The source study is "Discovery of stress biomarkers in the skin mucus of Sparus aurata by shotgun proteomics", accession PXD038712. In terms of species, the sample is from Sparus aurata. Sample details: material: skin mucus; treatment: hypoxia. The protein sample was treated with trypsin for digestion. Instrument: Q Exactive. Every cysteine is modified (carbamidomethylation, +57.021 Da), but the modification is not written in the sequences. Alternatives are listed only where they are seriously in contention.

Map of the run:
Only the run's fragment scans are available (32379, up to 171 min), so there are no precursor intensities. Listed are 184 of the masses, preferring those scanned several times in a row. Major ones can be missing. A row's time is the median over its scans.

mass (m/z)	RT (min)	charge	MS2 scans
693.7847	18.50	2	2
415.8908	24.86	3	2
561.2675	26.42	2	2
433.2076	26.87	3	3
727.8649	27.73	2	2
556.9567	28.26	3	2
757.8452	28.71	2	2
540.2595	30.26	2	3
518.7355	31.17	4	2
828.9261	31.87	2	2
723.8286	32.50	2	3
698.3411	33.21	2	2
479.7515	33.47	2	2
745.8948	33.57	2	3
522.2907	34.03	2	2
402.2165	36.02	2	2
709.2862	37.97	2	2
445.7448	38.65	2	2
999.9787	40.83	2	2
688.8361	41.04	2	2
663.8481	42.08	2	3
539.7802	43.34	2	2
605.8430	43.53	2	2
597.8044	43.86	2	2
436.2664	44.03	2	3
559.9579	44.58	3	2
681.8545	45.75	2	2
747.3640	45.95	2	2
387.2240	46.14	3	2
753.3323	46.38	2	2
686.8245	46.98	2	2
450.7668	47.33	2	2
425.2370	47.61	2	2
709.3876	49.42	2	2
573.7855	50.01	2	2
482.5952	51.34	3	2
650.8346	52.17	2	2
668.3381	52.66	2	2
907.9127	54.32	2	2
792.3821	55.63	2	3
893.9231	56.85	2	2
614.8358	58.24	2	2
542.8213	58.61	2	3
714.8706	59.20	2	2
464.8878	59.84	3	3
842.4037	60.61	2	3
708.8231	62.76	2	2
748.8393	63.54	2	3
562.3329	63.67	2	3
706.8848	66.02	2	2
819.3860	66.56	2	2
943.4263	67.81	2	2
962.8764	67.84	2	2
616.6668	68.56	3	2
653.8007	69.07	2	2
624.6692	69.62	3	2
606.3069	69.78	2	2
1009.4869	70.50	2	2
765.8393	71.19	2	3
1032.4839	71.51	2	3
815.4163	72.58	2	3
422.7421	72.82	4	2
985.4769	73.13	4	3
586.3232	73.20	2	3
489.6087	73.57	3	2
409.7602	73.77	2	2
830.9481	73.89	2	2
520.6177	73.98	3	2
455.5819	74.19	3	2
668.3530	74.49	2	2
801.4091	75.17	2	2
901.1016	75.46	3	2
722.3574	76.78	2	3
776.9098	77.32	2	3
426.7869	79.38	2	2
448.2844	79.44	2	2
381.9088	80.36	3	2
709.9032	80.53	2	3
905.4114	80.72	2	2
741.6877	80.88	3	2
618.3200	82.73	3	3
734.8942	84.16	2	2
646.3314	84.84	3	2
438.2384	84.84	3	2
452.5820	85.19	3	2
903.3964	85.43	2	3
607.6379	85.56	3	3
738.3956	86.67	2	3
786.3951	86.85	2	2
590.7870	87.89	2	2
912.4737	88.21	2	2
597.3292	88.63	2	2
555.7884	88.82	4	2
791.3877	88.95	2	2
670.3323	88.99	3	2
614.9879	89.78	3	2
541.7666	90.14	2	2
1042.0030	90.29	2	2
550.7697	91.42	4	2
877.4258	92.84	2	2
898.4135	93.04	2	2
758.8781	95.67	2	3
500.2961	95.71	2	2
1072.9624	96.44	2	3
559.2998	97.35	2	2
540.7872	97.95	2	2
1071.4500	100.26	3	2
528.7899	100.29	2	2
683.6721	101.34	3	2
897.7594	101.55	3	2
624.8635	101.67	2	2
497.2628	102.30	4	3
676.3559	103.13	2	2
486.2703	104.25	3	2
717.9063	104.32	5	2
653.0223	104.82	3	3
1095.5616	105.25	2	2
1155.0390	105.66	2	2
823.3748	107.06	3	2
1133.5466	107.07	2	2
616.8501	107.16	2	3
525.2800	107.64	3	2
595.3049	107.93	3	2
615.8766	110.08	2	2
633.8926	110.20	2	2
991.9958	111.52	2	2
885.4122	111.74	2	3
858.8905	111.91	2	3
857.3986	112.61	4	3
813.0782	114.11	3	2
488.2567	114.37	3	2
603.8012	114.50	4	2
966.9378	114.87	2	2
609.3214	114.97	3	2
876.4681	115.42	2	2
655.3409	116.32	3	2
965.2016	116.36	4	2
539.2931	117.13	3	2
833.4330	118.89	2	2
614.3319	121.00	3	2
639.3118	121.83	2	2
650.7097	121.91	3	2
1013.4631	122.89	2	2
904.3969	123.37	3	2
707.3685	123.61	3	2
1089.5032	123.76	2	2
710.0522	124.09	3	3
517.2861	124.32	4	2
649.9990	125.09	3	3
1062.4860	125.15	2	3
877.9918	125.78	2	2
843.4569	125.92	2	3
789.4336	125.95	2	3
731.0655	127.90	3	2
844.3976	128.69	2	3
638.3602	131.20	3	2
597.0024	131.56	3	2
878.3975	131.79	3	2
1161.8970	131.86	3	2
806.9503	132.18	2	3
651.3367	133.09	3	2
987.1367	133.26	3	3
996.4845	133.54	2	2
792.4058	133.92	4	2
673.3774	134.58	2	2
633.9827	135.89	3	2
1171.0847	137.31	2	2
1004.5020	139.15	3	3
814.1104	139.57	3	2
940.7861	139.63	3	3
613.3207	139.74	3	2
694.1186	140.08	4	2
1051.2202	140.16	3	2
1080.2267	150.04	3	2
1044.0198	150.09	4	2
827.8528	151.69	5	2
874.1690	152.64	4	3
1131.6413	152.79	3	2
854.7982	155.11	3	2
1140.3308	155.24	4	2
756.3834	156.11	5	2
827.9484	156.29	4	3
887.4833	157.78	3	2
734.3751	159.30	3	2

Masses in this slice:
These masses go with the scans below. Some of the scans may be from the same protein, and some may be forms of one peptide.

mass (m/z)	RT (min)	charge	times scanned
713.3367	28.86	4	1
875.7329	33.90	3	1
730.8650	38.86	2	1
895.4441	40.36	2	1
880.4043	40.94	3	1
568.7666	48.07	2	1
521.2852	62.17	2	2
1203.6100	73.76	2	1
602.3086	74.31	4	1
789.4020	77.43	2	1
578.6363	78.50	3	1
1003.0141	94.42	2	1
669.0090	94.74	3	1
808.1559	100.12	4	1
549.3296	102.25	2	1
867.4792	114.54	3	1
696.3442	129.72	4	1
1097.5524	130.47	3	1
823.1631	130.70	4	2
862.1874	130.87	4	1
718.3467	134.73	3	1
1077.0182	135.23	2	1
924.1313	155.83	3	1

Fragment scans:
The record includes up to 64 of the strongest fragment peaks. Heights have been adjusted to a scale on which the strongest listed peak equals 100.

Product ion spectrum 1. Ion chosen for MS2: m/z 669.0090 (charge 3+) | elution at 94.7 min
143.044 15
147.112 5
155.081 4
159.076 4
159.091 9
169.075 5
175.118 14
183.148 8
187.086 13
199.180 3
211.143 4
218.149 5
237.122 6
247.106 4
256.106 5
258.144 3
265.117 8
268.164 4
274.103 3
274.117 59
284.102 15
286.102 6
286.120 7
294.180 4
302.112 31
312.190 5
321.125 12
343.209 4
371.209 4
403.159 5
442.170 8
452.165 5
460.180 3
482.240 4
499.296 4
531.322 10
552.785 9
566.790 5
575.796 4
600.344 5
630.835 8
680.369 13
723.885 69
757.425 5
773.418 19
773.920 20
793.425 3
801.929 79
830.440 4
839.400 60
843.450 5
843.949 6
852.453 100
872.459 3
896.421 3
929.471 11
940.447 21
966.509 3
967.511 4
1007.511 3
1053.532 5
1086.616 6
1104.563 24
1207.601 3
Ion assignments: 175.118 y1, 531.322 y5, 1007.511 y9, 1104.563 y10, 552.785 y10²⁺, 630.835 y11²⁺, 680.369 y12²⁺, 723.885 y13²⁺, 773.418 y14²⁺, 801.929 y15²⁺, 852.453 y16²⁺, 302.112 b2, 403.159 b3, 460.180 b4, 843.450 y16-H2O²⁺, 284.102 b2-H2O, 442.170 b4-H2O, 274.117 a2, 159.076 int(TG), 258.144 int(TGV), 343.209 int(SVR), 159.091 imm(W), 773.920 y14²⁺ iso1, 843.949 y16-H2O²⁺ iso1
Putative peptide: DWTGVSVRPPSYEGTVVR 0.99
Source protein: E3 ubiquitin-protein ligase TRIM39-like (LOC115586077, A0A671UEK1)
Another precursor seems to contribute: MGPLTPQEFYR, charge 2, m/z 669.83; its peaks: 286.120 b3, 839.400 y6, 940.447 y7, 1053.532 y8, 1207.601 y10

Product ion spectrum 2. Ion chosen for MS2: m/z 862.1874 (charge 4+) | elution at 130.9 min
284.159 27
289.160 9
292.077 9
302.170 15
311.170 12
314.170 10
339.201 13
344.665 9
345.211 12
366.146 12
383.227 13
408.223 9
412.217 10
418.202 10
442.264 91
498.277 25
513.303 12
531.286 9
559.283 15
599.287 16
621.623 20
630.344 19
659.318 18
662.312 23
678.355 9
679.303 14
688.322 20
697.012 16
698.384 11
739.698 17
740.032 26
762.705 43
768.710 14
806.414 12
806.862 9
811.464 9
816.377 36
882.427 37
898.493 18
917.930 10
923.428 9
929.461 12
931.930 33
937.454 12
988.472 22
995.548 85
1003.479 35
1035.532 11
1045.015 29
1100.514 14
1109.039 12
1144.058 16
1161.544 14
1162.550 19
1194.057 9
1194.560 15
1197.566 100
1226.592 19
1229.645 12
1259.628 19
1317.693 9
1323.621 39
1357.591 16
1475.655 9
Ion assignments: 345.211 y3, 442.264 y4, 513.303 y5, 698.384 y7, 811.464 y8, 898.493 y9, 995.548 y10, 498.277 y10²⁺, 1229.645 y12, 559.283 b5, 688.322 b6, 344.665 b6²⁺, 816.377 b7, 929.461 b8, 1475.655 b13, 806.862 b14²⁺, 931.930 b16²⁺, 621.623 b16³⁺, 988.472 b17²⁺, 659.318 b17³⁺, 1045.015 b18²⁺, 697.012 b18³⁺, 1109.039 b19²⁺, 739.698 b19³⁺, 768.710 b20³⁺, 284.159 y6-NH3²⁺, 531.286 a5, 412.217 int(PSLN), 740.032 b19³⁺ iso1
Putative peptide: RSSEVEQLSQSEDHLHLLQSFPSLNAAPPTK 0.99
Source protein: E3 ubiquitin-protein ligase TRIM39-like (LOC115586077, A0A671UEK1)

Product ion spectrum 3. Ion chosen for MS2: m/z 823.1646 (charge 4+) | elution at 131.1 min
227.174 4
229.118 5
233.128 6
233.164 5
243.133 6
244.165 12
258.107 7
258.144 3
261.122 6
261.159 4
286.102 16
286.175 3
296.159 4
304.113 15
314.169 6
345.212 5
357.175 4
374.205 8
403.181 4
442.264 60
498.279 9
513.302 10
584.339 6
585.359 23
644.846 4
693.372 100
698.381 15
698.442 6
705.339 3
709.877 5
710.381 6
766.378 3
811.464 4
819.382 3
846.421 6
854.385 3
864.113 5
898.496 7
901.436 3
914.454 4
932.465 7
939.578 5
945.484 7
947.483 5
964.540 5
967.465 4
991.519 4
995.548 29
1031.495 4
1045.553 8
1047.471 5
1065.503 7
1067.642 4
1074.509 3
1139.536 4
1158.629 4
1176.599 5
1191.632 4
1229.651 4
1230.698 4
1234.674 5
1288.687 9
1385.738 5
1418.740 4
Compared with scan 2, the neutral mass is about 156.09 Da lighter. Shared peaks include scan 2's y4, y5, y7, y8, y9, y10, y10²⁺ and y12. Shifted by that mass: that scan's b5 to 403.181 (b4 here).
Ion assignments: 345.212 y3, 442.264 y4, 513.302 y5, 584.339 y6, 698.381 y7, 811.464 y8, 898.496 y9, 995.548 y10, 498.279 y10²⁺, 1229.651 y12, 304.113 b3, 403.181 b4, 1074.509 b19²⁺, 286.102 b3-H2O, 1065.503 b19-H2O²⁺, 1139.536 b20-NH3²⁺, 296.159 int(PPT), 357.175 int(VEQ)
Putative peptide: SSEVEQLSQSEDHLHLLQSFPSLNAAPPTK 0.90
Source protein: E3 ubiquitin-protein ligase TRIM39-like (LOC115586077, A0A671UEK1)

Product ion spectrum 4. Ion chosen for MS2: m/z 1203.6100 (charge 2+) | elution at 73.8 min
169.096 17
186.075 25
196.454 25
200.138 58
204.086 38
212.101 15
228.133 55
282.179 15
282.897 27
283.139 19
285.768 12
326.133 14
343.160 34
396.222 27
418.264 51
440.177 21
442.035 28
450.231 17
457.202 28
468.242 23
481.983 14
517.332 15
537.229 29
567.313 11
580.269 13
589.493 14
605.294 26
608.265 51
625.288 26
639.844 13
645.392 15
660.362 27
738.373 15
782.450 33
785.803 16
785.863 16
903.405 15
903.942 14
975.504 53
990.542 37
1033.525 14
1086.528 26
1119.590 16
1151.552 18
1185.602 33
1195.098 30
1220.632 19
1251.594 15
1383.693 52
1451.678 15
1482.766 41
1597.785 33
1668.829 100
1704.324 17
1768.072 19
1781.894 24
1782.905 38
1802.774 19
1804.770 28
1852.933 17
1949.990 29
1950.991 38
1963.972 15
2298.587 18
Ion assignments: 418.264 y4, 517.332 y5, 645.392 y6, 782.450 y7, 990.542 y9, 1119.590 y10, 1220.632 y11, 1383.693 y12, 1482.766 y13, 1597.785 y14, 1668.829 y15, 1781.894 y16, 1852.933 y17, 1949.990 y18, 975.504 y18²⁺, 228.133 b2, 343.160 b3, 457.202 b4, 625.288 b6, 738.373 b7, 326.133 b3-NH3, 440.177 b4-NH3, 537.229 b5-NH3, 608.265 b6-NH3, 1086.528 b20-NH3²⁺, 200.138 a2, 1195.098 precursor-NH3²⁺, 169.096 int(PA), 212.101 int(NP), 282.179 int(PAI), 283.139 int(NPA), 396.222 int(NPAI), 468.242 int(PAIAD), 567.313 int(PAIADV), 1782.905 y16 iso1, 1950.991 y18 iso1
Putative peptide: NIDNPAIADVYTEHAHQVTVAK 0.99
Source protein: WD repeat domain 1 (WDR1, A0A671UFW9)

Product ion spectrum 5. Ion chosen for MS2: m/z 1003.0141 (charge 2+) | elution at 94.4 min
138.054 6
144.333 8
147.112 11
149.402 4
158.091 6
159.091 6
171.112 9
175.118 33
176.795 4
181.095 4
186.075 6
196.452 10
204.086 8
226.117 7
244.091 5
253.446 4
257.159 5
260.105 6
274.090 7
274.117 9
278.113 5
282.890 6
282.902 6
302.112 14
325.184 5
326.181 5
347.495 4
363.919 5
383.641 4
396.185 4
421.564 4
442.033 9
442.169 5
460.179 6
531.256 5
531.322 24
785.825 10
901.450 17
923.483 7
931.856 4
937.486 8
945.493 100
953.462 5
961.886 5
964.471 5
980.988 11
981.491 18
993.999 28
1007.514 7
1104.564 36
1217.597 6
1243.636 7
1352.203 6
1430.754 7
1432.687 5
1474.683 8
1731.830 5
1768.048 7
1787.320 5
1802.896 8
Same neutral mass as scan 1, in a different charge state and at about the same time. Recurring here: scan 1's b2, b4, y1, y5, y9 and y10.
Ion assignments: 175.118 y1, 531.322 y5, 1007.514 y9, 1104.564 y10, 945.493 y17²⁺, 302.112 b2, 460.179 b4, 901.450 b8, 1474.683 b13, 1731.830 b16, 158.091 y1-NH3, 257.159 y2-NH3, 1243.636 y11-NH3, 442.169 b4-H2O, 274.117 a2, 993.999 precursor-H2O²⁺, 159.091 imm(W)
Putative peptide: DWTGVSVRPPSYEGTVVR 0.90
Source protein: E3 ubiquitin-protein ligase TRIM39-like (LOC115586077, A0A671UEK1)

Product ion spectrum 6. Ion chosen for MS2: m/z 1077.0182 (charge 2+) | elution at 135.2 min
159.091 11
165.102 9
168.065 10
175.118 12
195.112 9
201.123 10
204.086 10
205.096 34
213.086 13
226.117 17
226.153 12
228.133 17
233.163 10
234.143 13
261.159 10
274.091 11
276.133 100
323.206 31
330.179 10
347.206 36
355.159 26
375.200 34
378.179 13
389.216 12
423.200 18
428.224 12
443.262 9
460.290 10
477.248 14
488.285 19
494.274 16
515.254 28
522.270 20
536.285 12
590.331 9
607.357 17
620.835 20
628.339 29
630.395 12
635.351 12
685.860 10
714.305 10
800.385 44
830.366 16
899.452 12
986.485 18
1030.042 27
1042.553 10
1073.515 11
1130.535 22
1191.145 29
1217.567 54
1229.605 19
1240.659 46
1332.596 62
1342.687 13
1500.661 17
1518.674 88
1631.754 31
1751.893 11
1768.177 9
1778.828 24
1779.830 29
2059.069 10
Ion assignments: 234.143 y2, 428.224 y4, 515.254 y5, 628.339 y6, 800.385 y8, 899.452 y9, 986.485 y10, 1073.515 y11, 1130.535 y12, 1217.567 y13, 1332.596 y14, 1518.674 y15, 1631.754 y16, 1778.828 y17, 205.096 b2, 276.133 b3, 375.200 b4, 522.270 b5, 635.351 b6, 1500.661 y15-H2O, 347.206 a4, 494.274 a5, 607.357 a6, 201.123 int(LS), 228.133 int(GAV), 233.163 int(FL-CO), 261.159 int(FL), 159.091 imm(W), 1779.830 y17 iso1
Putative peptide: FGAVFLWDSGSSVGDLSGHSK 0.99
Source protein: WD repeat domain 1 (WDR1, A0A671UFW9)

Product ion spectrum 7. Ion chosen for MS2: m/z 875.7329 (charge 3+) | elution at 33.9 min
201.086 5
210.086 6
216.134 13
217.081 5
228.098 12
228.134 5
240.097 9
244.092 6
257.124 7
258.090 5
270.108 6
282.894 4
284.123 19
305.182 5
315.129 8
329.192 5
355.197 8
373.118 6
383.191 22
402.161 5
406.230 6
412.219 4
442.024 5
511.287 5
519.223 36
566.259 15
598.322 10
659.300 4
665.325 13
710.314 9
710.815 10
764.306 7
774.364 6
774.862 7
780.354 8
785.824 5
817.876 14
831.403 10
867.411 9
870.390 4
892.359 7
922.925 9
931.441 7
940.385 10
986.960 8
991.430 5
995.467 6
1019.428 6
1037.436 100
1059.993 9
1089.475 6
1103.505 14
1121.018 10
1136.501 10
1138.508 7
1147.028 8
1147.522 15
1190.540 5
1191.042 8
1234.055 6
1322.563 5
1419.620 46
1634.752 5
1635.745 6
Ion assignments: 305.182 y3, 406.230 y4, 566.259 y5, 665.325 y6, 780.354 y7, 940.385 y8, 1037.436 y9, 519.223 y9²⁺, 1136.501 y10, 1322.563 y12, 1419.620 y13, 710.314 y13²⁺, 774.364 y14²⁺, 1634.752 y15, 817.876 y15²⁺, 867.411 y16²⁺, 931.441 y17²⁺, 995.467 y18²⁺, 1059.993 y19²⁺, 1103.505 y20²⁺, 1147.028 y21²⁺, 1190.540 y22²⁺, 1234.055 y23²⁺, 764.306 b8, 892.359 b9, 991.430 b10, 1019.428 y9-H2O, 922.925 y17-NH3²⁺, 986.960 y18-NH3²⁺, 1138.508 y21-NH3²⁺, 228.098 b3-H2O, 315.129 b4-H2O, 402.161 b5-H2O, 216.134 int(SK), 217.081 int(SE), 228.134 int(QV), 257.124 int(QQ), 258.090 int(PC), 284.123 int(PGE), 373.118 int(PCD), 383.191 int(PGEV), 412.219 int(KPGE), 710.815 y13²⁺ iso1, 774.862 y14²⁺ iso1, 1147.522 y21²⁺ iso1, 1191.042 y22²⁺ iso1, 1635.745 y15 iso1
Putative peptide: ASSSSSEQQVSKPGEVPCDVCTGTK 0.99
Source protein: a variant or close relative of E3 ubiquitin-protein ligase TRIM39-like (LOC115586077, A0A671UEK1)

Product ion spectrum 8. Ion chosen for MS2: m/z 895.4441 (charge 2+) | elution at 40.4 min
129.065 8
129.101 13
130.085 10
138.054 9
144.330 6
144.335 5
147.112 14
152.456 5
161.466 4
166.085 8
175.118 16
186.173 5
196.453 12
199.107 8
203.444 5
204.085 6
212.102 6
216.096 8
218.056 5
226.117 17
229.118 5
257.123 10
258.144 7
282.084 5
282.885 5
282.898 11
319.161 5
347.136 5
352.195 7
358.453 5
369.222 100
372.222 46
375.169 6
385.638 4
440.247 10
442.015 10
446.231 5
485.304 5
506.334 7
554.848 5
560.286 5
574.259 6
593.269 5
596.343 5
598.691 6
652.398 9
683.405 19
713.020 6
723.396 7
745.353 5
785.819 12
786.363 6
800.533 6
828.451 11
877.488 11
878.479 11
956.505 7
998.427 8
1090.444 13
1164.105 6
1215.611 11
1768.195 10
Ion assignments: 147.112 y1, 372.222 y3, 485.304 y4, 828.451 y7, 956.505 y8, 1215.611 y10, 375.169 b3, 574.259 b5, 129.101 y1-H2O, 130.085 y1-NH3, 258.144 y2-NH3, 596.343 y5-NH3
Putative peptide: VM(+15.99)QQAMQQSQQLPQK picked at isotope +1 0.99
Source protein: Splicing factor 3A subunit 1 (SF3A1, A0A671UT06)

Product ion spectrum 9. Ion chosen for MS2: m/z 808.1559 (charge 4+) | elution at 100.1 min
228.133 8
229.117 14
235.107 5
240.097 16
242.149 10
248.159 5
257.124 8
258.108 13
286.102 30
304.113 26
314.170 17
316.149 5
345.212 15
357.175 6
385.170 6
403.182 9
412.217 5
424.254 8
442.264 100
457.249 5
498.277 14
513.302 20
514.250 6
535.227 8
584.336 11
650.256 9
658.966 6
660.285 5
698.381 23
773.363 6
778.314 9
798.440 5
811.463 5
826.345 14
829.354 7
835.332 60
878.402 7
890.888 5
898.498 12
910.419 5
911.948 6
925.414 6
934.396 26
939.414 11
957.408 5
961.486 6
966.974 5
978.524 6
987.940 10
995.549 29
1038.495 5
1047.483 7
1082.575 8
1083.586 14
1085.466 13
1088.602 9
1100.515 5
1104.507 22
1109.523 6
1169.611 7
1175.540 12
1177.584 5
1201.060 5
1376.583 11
Ion assignments: 248.159 y2, 345.212 y3, 442.264 y4, 513.302 y5, 584.336 y6, 698.381 y7, 811.463 y8, 898.498 y9, 995.549 y10, 498.277 y10²⁺, 1082.575 y11, 1169.611 y12, 304.113 b3, 403.182 b4, 660.285 b6, 773.363 b7, 910.419 b16²⁺, 966.974 b17²⁺, 424.254 y4-H2O, 978.524 y10-NH3, 286.102 b3-H2O, 385.170 b4-H2O, 1201.060 b22-H2O²⁺, 228.133 int(LN), 229.117 int(EV), 240.097 int(EQ-H2O), 242.149 int(QL), 257.124 int(NAA), 258.108 int(EQ), 316.149 int(SEV), 357.175 int(VEQ), 412.217 int(PSLN)
Putative peptide: SSEVEQLSQSEDHLHLLQSSPSLNAAPPTK 0.99
Source protein: a variant or close relative of E3 ubiquitin-protein ligase TRIM39-like (LOC115586077, A0A671UEK1)
Another precursor seems to contribute: GPTDETEVQQYAGLVGQDCAER, charge 3, m/z 808.37; its peaks: 535.227 y4, 650.256 y5, 778.314 y6, 829.354 b8, 835.332 y7, 934.396 y8, 957.408 b9, 1047.483 y9, 1085.466 b10, 1104.507 y10, 1175.540 y11, 1376.583 b13

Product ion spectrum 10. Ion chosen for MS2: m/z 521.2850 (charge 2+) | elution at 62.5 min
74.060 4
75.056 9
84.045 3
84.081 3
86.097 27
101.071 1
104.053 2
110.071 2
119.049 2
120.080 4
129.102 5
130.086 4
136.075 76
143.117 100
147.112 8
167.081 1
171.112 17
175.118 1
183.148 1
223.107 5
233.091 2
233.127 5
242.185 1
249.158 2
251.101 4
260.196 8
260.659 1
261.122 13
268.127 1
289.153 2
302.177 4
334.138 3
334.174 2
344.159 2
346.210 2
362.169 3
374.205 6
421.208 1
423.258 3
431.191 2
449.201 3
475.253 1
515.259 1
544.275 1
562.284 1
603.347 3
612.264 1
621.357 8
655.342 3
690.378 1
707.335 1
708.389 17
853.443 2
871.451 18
Ion assignments: -
Putative peptide: none found

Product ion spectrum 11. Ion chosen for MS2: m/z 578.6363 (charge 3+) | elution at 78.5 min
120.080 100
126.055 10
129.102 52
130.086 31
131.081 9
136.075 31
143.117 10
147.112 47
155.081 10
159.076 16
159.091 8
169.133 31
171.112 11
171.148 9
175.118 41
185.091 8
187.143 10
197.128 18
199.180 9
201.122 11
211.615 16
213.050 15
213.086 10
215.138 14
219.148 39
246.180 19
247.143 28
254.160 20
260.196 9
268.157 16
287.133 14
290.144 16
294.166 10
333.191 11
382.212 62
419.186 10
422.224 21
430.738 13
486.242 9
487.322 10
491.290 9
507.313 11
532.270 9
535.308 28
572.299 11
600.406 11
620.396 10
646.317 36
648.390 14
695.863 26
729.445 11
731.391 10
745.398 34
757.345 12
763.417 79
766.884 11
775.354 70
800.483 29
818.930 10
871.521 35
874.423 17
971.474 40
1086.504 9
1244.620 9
Ion assignments: 175.118 y1, 290.144 y2, 419.186 y3, 532.270 y4, 646.317 y5, 775.354 y6, 874.423 y7, 971.474 y8, 486.242 y8²⁺, 1086.504 y9, 294.166 b2, 422.224 b3, 211.615 b3²⁺, 535.308 b4, 268.157 b4²⁺, 648.390 b5, 763.417 b6, 382.212 b6²⁺, 430.738 b7²⁺, 757.345 y6-H2O, 507.313 a4, 620.396 a5, 169.133 int(PV-CO), 185.091 int(DP-CO), 197.128 int(PV), 213.086 int(DP)
Putative peptide: RHQLIDPVENLEDR 0.99
Source protein: E3 ubiquitin-protein ligase TRIM39-like (LOC115586077, A0A671UEK1)

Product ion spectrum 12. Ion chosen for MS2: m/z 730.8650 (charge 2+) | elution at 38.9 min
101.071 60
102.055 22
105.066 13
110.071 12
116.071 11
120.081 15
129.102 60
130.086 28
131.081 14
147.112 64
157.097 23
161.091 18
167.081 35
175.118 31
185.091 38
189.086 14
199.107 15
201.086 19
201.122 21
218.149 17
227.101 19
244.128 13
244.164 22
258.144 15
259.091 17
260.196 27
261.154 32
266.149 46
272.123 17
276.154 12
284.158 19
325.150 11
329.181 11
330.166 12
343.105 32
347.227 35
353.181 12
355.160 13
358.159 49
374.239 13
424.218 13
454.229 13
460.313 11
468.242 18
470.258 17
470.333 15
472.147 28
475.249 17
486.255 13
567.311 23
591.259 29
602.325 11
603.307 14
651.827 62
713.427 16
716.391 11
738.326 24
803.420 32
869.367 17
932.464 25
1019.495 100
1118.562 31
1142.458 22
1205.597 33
Ion assignments: 147.112 y1, 218.149 y2, 475.249 y4, 603.307 y5, 716.391 y6, 803.420 y7, 932.464 y8, 1019.495 y9, 1118.562 y10, 1205.597 y11, 651.827 y12²⁺, 129.102 y1-H2O, 130.086 y1-NH3, 201.122 y2-NH3, 329.181 y3-H2O, 330.166 y3-NH3, 325.150 b4-H2O, 424.218 b5-H2O, 131.081 a2, 266.149 int(PSV-H2O), 272.123 int(SPS), 284.158 int(PSV), 101.071 imm(Q), 102.055 imm(E)
Putative peptide: ASPSVSESLQQEAK 0.99
Source protein: Gem nuclear organelle associated protein 5 (GEMIN5, A0A671U1A8)

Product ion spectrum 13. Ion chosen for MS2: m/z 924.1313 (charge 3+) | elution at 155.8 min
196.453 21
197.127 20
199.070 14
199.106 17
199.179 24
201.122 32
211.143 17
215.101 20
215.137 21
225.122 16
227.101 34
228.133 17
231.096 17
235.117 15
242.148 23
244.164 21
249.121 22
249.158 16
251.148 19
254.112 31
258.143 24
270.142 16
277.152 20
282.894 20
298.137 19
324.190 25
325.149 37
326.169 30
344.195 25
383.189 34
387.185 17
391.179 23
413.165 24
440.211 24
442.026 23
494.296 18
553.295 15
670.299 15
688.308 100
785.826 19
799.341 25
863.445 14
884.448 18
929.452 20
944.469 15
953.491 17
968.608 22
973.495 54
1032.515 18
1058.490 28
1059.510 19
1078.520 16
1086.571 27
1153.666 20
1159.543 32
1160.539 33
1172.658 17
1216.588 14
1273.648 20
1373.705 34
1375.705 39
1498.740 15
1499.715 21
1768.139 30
Ion assignments: 391.179 y3, 688.308 y6, 929.452 y8, 1058.490 y9, 1159.543 y10, 227.101 b2, 326.169 b3, 440.211 b4, 553.295 b5, 884.448 b8, 1498.740 b14, 258.143 y2-H2O, 670.299 y6-H2O, 799.341 y7-NH3, 199.106 a2, 298.137 int(PEA), 387.185 int(SALD), 413.165 int(PEAD), 1160.539 y10 iso1
Putative peptide: PEVNLMSLLSALDDITELQPEADEK 0.90
Source protein: SKI2 subunit of superkiller complex (SKIC2, A0A671WY58)

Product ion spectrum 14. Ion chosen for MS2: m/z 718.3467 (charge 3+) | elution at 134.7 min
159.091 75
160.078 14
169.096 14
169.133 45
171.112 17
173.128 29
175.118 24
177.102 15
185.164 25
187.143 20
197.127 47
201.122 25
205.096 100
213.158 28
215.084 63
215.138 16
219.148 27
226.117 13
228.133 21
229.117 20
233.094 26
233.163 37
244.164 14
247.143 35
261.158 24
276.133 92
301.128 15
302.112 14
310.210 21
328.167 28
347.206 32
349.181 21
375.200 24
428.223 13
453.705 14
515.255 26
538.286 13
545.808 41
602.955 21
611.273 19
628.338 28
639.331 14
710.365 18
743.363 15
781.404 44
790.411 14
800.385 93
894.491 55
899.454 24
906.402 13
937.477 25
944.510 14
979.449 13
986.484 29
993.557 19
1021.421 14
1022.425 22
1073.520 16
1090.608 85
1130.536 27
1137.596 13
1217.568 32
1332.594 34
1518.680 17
Same neutral mass as scan 6, at another charge and at about the same time. Shared peaks include scan 6's y8, y9, y10, y11, y12, y13, y14 and y15.
Ion assignments: 428.223 y4, 515.255 y5, 628.338 y6, 743.363 y7, 800.385 y8, 899.454 y9, 986.484 y10, 1073.520 y11, 1130.536 y12, 1217.568 y13, 1332.594 y14, 1518.680 y15, 205.096 b2, 276.133 b3, 375.200 b4, 177.102 a2, 347.206 a4, 228.133 int(GAV), 159.091 imm(W)
Putative peptide: FGAVFLWDSGSSVGDLSGHSK 0.99
Source protein: WD repeat domain 1 (WDR1, A0A671UFW9)

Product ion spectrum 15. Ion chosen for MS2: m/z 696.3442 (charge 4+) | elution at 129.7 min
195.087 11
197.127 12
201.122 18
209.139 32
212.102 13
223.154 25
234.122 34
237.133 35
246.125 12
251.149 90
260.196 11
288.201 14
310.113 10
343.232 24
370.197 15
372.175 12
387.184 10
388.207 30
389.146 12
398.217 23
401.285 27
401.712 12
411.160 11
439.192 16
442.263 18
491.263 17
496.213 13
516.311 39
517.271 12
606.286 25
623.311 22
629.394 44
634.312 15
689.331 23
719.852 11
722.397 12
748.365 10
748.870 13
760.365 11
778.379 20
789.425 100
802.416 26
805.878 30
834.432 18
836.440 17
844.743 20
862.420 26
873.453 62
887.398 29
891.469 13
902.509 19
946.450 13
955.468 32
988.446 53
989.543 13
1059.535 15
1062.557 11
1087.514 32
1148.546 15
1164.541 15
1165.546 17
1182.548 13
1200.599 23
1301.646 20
Ion assignments: 260.196 y2, 491.263 y4, 606.286 y5, 372.175 y6²⁺, 887.398 y8, 988.446 y9, 1087.514 y10, 1200.599 y11, 1301.646 y12, 719.852 y13²⁺, 748.365 y14²⁺, 805.878 y15²⁺, 862.420 y16²⁺, 955.468 y17²⁺, 1148.546 y21²⁺, 844.743 y23³⁺, 251.149 b2, 388.207 b3, 689.331 b6, 802.416 b7, 401.712 b7²⁺, 873.453 b8, 1059.535 b9, 946.450 y17-H2O²⁺, 370.197 b3-H2O, 223.154 a2, 195.087 int(GH), 201.122 int(VT), 209.139 int(HV-CO), 237.133 int(HV), 310.113 int(DGH), 387.184 int(SDLA), 411.160 int(DGHT), 439.192 int(HVSD), 748.870 y14²⁺ iso1
Putative peptide: LHHVSDLAWIDGHTLVTGSHDACIK 0.90
Source protein: WD repeat domain 1 (WDR1, A0A671UFW9)

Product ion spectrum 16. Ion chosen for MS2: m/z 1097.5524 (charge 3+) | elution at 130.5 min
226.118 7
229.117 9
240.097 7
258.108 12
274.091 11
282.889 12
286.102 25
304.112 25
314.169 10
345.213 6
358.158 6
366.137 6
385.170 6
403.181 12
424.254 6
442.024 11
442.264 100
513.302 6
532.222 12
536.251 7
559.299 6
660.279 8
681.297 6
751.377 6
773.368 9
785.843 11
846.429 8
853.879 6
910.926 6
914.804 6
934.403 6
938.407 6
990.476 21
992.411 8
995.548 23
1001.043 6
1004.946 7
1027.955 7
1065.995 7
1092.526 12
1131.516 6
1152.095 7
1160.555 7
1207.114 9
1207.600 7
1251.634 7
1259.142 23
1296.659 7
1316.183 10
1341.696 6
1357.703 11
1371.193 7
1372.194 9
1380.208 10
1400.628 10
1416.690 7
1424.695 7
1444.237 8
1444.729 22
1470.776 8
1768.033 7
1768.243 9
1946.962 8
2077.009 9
Ion assignments: 345.213 y3, 442.264 y4, 513.302 y5, 995.548 y10, 1357.703 y13, 1470.776 y14, 1259.142 y23²⁺, 1444.237 y26²⁺, 304.112 b3, 403.181 b4, 532.222 b5, 660.279 b6, 773.368 b7, 853.879 b15²⁺, 1424.695 b26²⁺, 424.254 y4-H2O, 1207.114 y22-NH3²⁺, 1371.193 y25-NH3²⁺, 286.102 b3-H2O, 385.170 b4-H2O, 1065.995 b19-NH3²⁺, 229.117 int(EV), 240.097 int(EQ-H2O), 258.108 int(EQ), 358.158 int(EVE), 1444.729 y26²⁺ iso1
Putative peptide: SSEVEQLSQSEDHLHLLQSFPSLNAAPPTK picked at isotope +1 0.90
Source protein: E3 ubiquitin-protein ligase TRIM39-like (LOC115586077, A0A671UEK1)

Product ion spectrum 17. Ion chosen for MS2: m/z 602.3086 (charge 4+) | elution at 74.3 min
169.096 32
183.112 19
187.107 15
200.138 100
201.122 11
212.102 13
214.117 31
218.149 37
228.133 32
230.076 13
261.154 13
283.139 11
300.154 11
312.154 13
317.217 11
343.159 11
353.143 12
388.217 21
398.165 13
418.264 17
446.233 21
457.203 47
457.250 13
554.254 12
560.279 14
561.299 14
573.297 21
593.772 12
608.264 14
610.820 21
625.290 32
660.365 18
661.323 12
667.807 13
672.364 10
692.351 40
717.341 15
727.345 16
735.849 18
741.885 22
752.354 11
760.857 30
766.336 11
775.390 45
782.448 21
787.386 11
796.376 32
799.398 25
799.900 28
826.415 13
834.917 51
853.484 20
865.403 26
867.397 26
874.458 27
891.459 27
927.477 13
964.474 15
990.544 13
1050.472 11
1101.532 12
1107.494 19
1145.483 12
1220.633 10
The same neutral mass as scan 4, in a different charge state. Shared peaks include scan 4's b2, b3, b4, b6, y4, y7, y9 and y11.
Ion assignments: 218.149 y2, 317.217 y3, 418.264 y4, 782.448 y7, 853.484 y8, 990.544 y9, 1220.633 y11, 610.820 y11²⁺, 692.351 y12²⁺, 741.885 y13²⁺, 799.398 y14²⁺, 834.917 y15²⁺, 891.459 y16²⁺, 228.133 b2, 343.159 b3, 457.203 b4, 554.254 b5, 625.290 b6, 201.122 y2-NH3, 608.264 b6-NH3, 200.138 a2, 169.096 int(PA), 212.102 int(NP), 230.076 int(DN), 283.139 int(NPA), 300.154 int(IAD), 398.165 int(DNPA), 799.900 y14²⁺ iso1
Putative peptide: NIDNPAIADVYTEHAHQVTVAK 0.99
Source protein: WD repeat domain 1 (WDR1, A0A671UFW9)

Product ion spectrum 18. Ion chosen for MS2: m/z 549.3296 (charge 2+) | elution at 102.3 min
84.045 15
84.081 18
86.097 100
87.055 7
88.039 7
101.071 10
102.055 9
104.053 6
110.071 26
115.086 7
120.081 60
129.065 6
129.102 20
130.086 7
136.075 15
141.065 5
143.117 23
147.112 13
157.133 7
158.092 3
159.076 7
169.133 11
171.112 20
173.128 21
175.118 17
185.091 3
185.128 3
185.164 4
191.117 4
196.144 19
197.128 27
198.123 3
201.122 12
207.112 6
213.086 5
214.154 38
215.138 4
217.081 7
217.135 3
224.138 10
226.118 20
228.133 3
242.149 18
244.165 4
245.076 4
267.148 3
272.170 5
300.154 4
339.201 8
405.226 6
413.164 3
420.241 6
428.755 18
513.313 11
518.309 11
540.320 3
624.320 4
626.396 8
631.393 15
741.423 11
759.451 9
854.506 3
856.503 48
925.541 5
Ion assignments: 175.118 y1, 405.226 y3, 518.309 y4, 631.393 y5, 759.451 y6, 856.503 y7, 428.755 y7²⁺, 242.149 b2, 339.201 b3, 158.092 y1-NH3, 420.241 y7-NH3²⁺, 224.138 b2-H2O, 101.071 a1, 214.154 a2, 540.320 precursor-H2O²⁺, 84.045 imm(Q-NH3), 86.097 imm(L/I), 104.053 imm(M)
Putative peptide: QLPQILVMR 0.99
Source protein: SKI2 subunit of superkiller complex (SKIC2, A0A671WY58)

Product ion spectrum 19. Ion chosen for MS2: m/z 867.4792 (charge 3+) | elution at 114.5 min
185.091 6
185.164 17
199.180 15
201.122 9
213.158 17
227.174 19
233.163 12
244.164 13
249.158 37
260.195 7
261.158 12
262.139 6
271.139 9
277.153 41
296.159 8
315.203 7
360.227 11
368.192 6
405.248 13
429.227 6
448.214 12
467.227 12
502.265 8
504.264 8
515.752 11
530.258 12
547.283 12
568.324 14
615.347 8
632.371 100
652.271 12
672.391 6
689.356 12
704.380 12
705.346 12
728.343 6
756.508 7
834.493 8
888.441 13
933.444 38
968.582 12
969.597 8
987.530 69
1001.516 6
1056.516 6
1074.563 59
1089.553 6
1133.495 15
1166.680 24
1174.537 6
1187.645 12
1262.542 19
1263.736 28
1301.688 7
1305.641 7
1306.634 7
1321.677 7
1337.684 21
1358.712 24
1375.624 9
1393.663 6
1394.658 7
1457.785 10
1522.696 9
Ion assignments: 756.508 y6, 968.582 y8, 1166.680 y10, 1263.736 y11, 632.371 y11²⁺, 834.493 y15²⁺, 705.346 b7, 933.444 b9, 1337.684 b13, 296.159 int(PPT), 405.248 int(PLPP), 652.271 int(PPDNPM)
Putative peptide: APLPPDNPMPPPLPPTPDQVIIRK 0.90
Source protein: Splicing factor 3A subunit 1 (SF3A1, A0A671UT06)
Another precursor seems to contribute: LYVGNLSPSVTVEDLK, charge 2, m/z 867.47; its peaks: 260.195 y2, 277.153 b2, 504.264 y4, 547.283 b5, 704.380 y6, 987.530 y9, 1074.563 y10, 1187.645 y11, 1301.688 y12, 1358.712 y13, 1457.785 y14

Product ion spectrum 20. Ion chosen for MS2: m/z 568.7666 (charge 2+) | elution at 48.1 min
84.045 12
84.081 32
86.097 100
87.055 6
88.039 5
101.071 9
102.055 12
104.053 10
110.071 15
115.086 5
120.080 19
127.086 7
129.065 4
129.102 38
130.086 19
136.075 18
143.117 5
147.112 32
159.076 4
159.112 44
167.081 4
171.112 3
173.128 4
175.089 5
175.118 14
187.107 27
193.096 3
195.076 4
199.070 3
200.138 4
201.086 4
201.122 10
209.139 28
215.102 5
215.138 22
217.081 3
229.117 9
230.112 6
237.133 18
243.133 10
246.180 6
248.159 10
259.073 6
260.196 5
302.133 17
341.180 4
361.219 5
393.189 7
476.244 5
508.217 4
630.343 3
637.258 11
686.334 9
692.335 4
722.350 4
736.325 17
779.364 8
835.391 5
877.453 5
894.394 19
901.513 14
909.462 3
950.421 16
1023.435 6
Ion assignments: 175.118 y1, 393.189 y3, 508.217 y4, 637.258 y5, 736.325 y6, 835.391 y7, 950.421 y8, 187.107 b2, 302.133 b3, 159.112 a2, 84.045 imm(E-H2O), 88.039 imm(D), 102.055 imm(E), 104.053 imm(M)
Putative peptide: SVDVVEDSMR 0.99
Source protein: SKI2 subunit of superkiller complex (SKIC2, A0A671WY58)

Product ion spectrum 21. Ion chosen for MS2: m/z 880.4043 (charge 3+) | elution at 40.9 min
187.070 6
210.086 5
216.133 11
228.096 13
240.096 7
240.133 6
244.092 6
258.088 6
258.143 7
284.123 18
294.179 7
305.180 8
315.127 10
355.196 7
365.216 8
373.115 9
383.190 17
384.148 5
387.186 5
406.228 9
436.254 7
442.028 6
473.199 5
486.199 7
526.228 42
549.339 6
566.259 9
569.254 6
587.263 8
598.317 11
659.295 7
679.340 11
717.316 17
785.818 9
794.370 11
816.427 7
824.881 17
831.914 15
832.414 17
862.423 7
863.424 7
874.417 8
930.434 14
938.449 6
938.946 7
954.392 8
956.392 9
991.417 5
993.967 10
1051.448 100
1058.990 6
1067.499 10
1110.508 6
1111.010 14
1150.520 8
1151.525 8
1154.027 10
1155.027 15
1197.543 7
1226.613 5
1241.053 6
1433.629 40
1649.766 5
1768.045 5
Ion assignments: 305.180 y3, 406.228 y4, 566.259 y5, 679.340 y6, 794.370 y7, 954.392 y8, 1051.448 y9, 526.228 y9²⁺, 1150.520 y10, 1433.629 y13, 717.316 y13²⁺, 824.881 y15²⁺, 874.417 y16²⁺, 938.449 y17²⁺, 1110.508 y20²⁺, 1154.027 y21²⁺, 1197.543 y22²⁺, 1241.053 y23²⁺, 991.417 b10, 993.967 y18-NH3²⁺, 228.096 b3-H2O, 315.127 b4-H2O, 187.070 int(GE), 216.133 int(SK), 258.088 int(PC), 284.123 int(PGE), 373.115 int(PCD), 383.190 int(PGEV), 473.199 int(SEQQ), 486.199 int(EVPC), 938.946 y17²⁺ iso1, 1111.010 y20²⁺ iso1, 1151.525 y10 iso1
Putative peptide: ASSSSSEQQVSKPGEVPCDICTGTK 0.99
Source protein: a variant or close relative of E3 ubiquitin-protein ligase TRIM39-like (LOC115586077, A0A671UEK1)

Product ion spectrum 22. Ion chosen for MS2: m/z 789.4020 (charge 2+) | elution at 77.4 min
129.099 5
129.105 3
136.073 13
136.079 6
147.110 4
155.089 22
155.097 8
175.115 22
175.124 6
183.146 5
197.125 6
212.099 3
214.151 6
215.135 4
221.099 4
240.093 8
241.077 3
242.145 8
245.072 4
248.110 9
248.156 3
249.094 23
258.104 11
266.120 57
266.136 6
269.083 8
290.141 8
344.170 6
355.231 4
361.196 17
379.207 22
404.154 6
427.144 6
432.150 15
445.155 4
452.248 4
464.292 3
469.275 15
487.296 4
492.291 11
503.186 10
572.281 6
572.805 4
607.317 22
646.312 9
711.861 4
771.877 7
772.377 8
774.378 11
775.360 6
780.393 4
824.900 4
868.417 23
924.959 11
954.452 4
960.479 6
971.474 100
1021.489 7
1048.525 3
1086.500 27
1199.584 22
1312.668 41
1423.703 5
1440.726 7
Against scan 11, the neutral mass is about 156.10 Da lighter. Shared peaks include that scan's y1, y2, y5, y6, y8 and y9. Shifted by that mass: scan 11's b3 to 266.120 (b2 here), b4 to 379.207 (b3 here), b5 to 492.291 (b4 here), b6 to 607.317 (b5 here).
Ion assignments: 175.115 y1, 290.141 y2, 646.312 y5, 775.360 y6, 971.474 y8, 1086.500 y9, 1199.584 y10, 1312.668 y11, 1440.726 y12, 266.120 b2, 379.207 b3, 492.291 b4, 607.317 b5, 954.452 y8-NH3, 1423.703 y12-NH3, 711.861 y12-H2O²⁺, 248.110 b2-H2O, 249.094 b2-NH3, 361.196 b3-H2O, 464.292 a4, 780.393 precursor-H2O²⁺, 355.231 int(QLI)
Putative peptide: HQLIDPVENLEDR 0.99
Source protein: E3 ubiquitin-protein ligase TRIM39-like (LOC115586077, A0A671UEK1)

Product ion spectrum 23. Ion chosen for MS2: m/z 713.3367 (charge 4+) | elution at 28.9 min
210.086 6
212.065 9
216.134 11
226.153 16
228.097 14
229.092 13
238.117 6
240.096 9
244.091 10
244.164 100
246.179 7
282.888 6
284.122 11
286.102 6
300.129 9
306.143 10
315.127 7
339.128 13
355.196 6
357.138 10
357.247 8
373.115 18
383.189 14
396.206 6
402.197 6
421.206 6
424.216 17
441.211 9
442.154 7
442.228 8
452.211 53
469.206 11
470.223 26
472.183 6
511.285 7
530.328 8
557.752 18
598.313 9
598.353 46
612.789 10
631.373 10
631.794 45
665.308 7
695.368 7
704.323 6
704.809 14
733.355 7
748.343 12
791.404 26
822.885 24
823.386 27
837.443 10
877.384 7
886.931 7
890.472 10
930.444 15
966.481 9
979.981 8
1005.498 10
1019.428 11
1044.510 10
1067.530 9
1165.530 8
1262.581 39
Relative to scan 7, this peptide measures about 225.14 Da heavier. Moved by the same mass: scan 7's y3 to 530.328 (y5 here), y4 to 631.373 (y6 here), y5 to 791.404 (y7 here), y6 to 890.472 (y8 here), y7 to 1005.498 (y9 here).
Ion assignments: 244.164 y2, 530.328 y5, 631.373 y6, 791.404 y7, 396.206 y7²⁺, 890.472 y8, 1005.498 y9, 1165.530 y10, 1262.581 y11, 631.794 y11²⁺, 822.885 y15²⁺, 886.931 y16²⁺, 930.444 y17²⁺, 979.981 y18²⁺, 226.153 y2-H2O, 228.097 b3-H2O, 315.127 b4-H2O, 284.122 int(PGE), 373.115 int(PCD), 383.189 int(PGEV), 472.183 int(VPCD), 823.386 y15²⁺ iso1
Putative peptide: ASSSSSEQQVSKPGEVPCDVCTGTKPK 0.90
Source protein: a variant or close relative of E3 ubiquitin-protein ligase TRIM39-like (LOC115586077, A0A671UEK1)

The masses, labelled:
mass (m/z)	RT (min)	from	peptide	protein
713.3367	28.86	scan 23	ASSSSSEQQVSKPGEVPCDVCTGTKPK	a variant or close relative of E3 ubiquitin-protein ligase TRIM39-like (A0A671UEK1)
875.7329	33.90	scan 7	ASSSSSEQQVSKPGEVPCDVCTGTK	a variant or close relative of E3 ubiquitin-protein ligase TRIM39-like (A0A671UEK1)
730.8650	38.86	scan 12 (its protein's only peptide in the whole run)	ASPSVSESLQQEAK	GEMIN5 (rests on one peptide)
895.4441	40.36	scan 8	VM(+15.99)QQAMQQSQQLPQK picked at isotope +1	SF3A1
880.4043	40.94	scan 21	ASSSSSEQQVSKPGEVPCDICTGTK	a variant or close relative of E3 ubiquitin-protein ligase TRIM39-like (A0A671UEK1)
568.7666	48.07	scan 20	SVDVVEDSMR	SKIC2
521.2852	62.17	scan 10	unknown	-
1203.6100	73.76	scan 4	NIDNPAIADVYTEHAHQVTVAK	WDR1
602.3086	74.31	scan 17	NIDNPAIADVYTEHAHQVTVAK	WDR1
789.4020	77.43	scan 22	HQLIDPVENLEDR	E3 ubiquitin-protein ligase TRIM39-like (A0A671UEK1)
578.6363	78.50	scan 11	RHQLIDPVENLEDR	E3 ubiquitin-protein ligase TRIM39-like (A0A671UEK1)
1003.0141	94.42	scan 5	DWTGVSVRPPSYEGTVVR	E3 ubiquitin-protein ligase TRIM39-like (A0A671UEK1)
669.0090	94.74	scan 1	DWTGVSVRPPSYEGTVVR	E3 ubiquitin-protein ligase TRIM39-like (A0A671UEK1)
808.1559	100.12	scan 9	SSEVEQLSQSEDHLHLLQSSPSLNAAPPTK	a variant or close relative of E3 ubiquitin-protein ligase TRIM39-like (A0A671UEK1)
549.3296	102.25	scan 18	QLPQILVMR	SKIC2
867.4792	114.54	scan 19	APLPPDNPMPPPLPPTPDQVIIRK	SF3A1
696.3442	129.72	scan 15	LHHVSDLAWIDGHTLVTGSHDACIK	WDR1
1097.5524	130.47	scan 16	SSEVEQLSQSEDHLHLLQSFPSLNAAPPTK picked at isotope +1	E3 ubiquitin-protein ligase TRIM39-like (A0A671UEK1)
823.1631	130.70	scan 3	SSEVEQLSQSEDHLHLLQSFPSLNAAPPTK	E3 ubiquitin-protein ligase TRIM39-like (A0A671UEK1)
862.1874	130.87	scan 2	RSSEVEQLSQSEDHLHLLQSFPSLNAAPPTK	E3 ubiquitin-protein ligase TRIM39-like (A0A671UEK1)
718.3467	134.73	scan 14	FGAVFLWDSGSSVGDLSGHSK	WDR1
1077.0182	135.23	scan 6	FGAVFLWDSGSSVGDLSGHSK	WDR1
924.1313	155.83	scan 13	PEVNLMSLLSALDDITELQPEADEK	SKIC2

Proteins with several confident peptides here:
- Scans 1, 2, 3, 5, 7, 9, 11, 16, 21, 22 and 23: 9 peptides of E3 ubiquitin-protein ligase TRIM39-like (LOC115586077, A0A671UEK1) or of its close relatives.
- Scans 4, 6, 14, 15 and 17: 3 peptides of WD repeat domain 1 (WDR1, A0A671UFW9). These scans cover residues 43-64, 126-146 and 572-596 of its 602 residues.
- Scans 8 and 19: 2 peptides of Splicing factor 3A subunit 1 (SF3A1, A0A671UT06). These scans cover residues 107-121 and 357-380 of its 783 residues.
- Scans 13, 18 and 20: 3 peptides of SKI2 subunit of superkiller complex (SKIC2, A0A671WY58). These scans cover residues 212-236, 643-651 and 1012-1021 of its 1266 residues.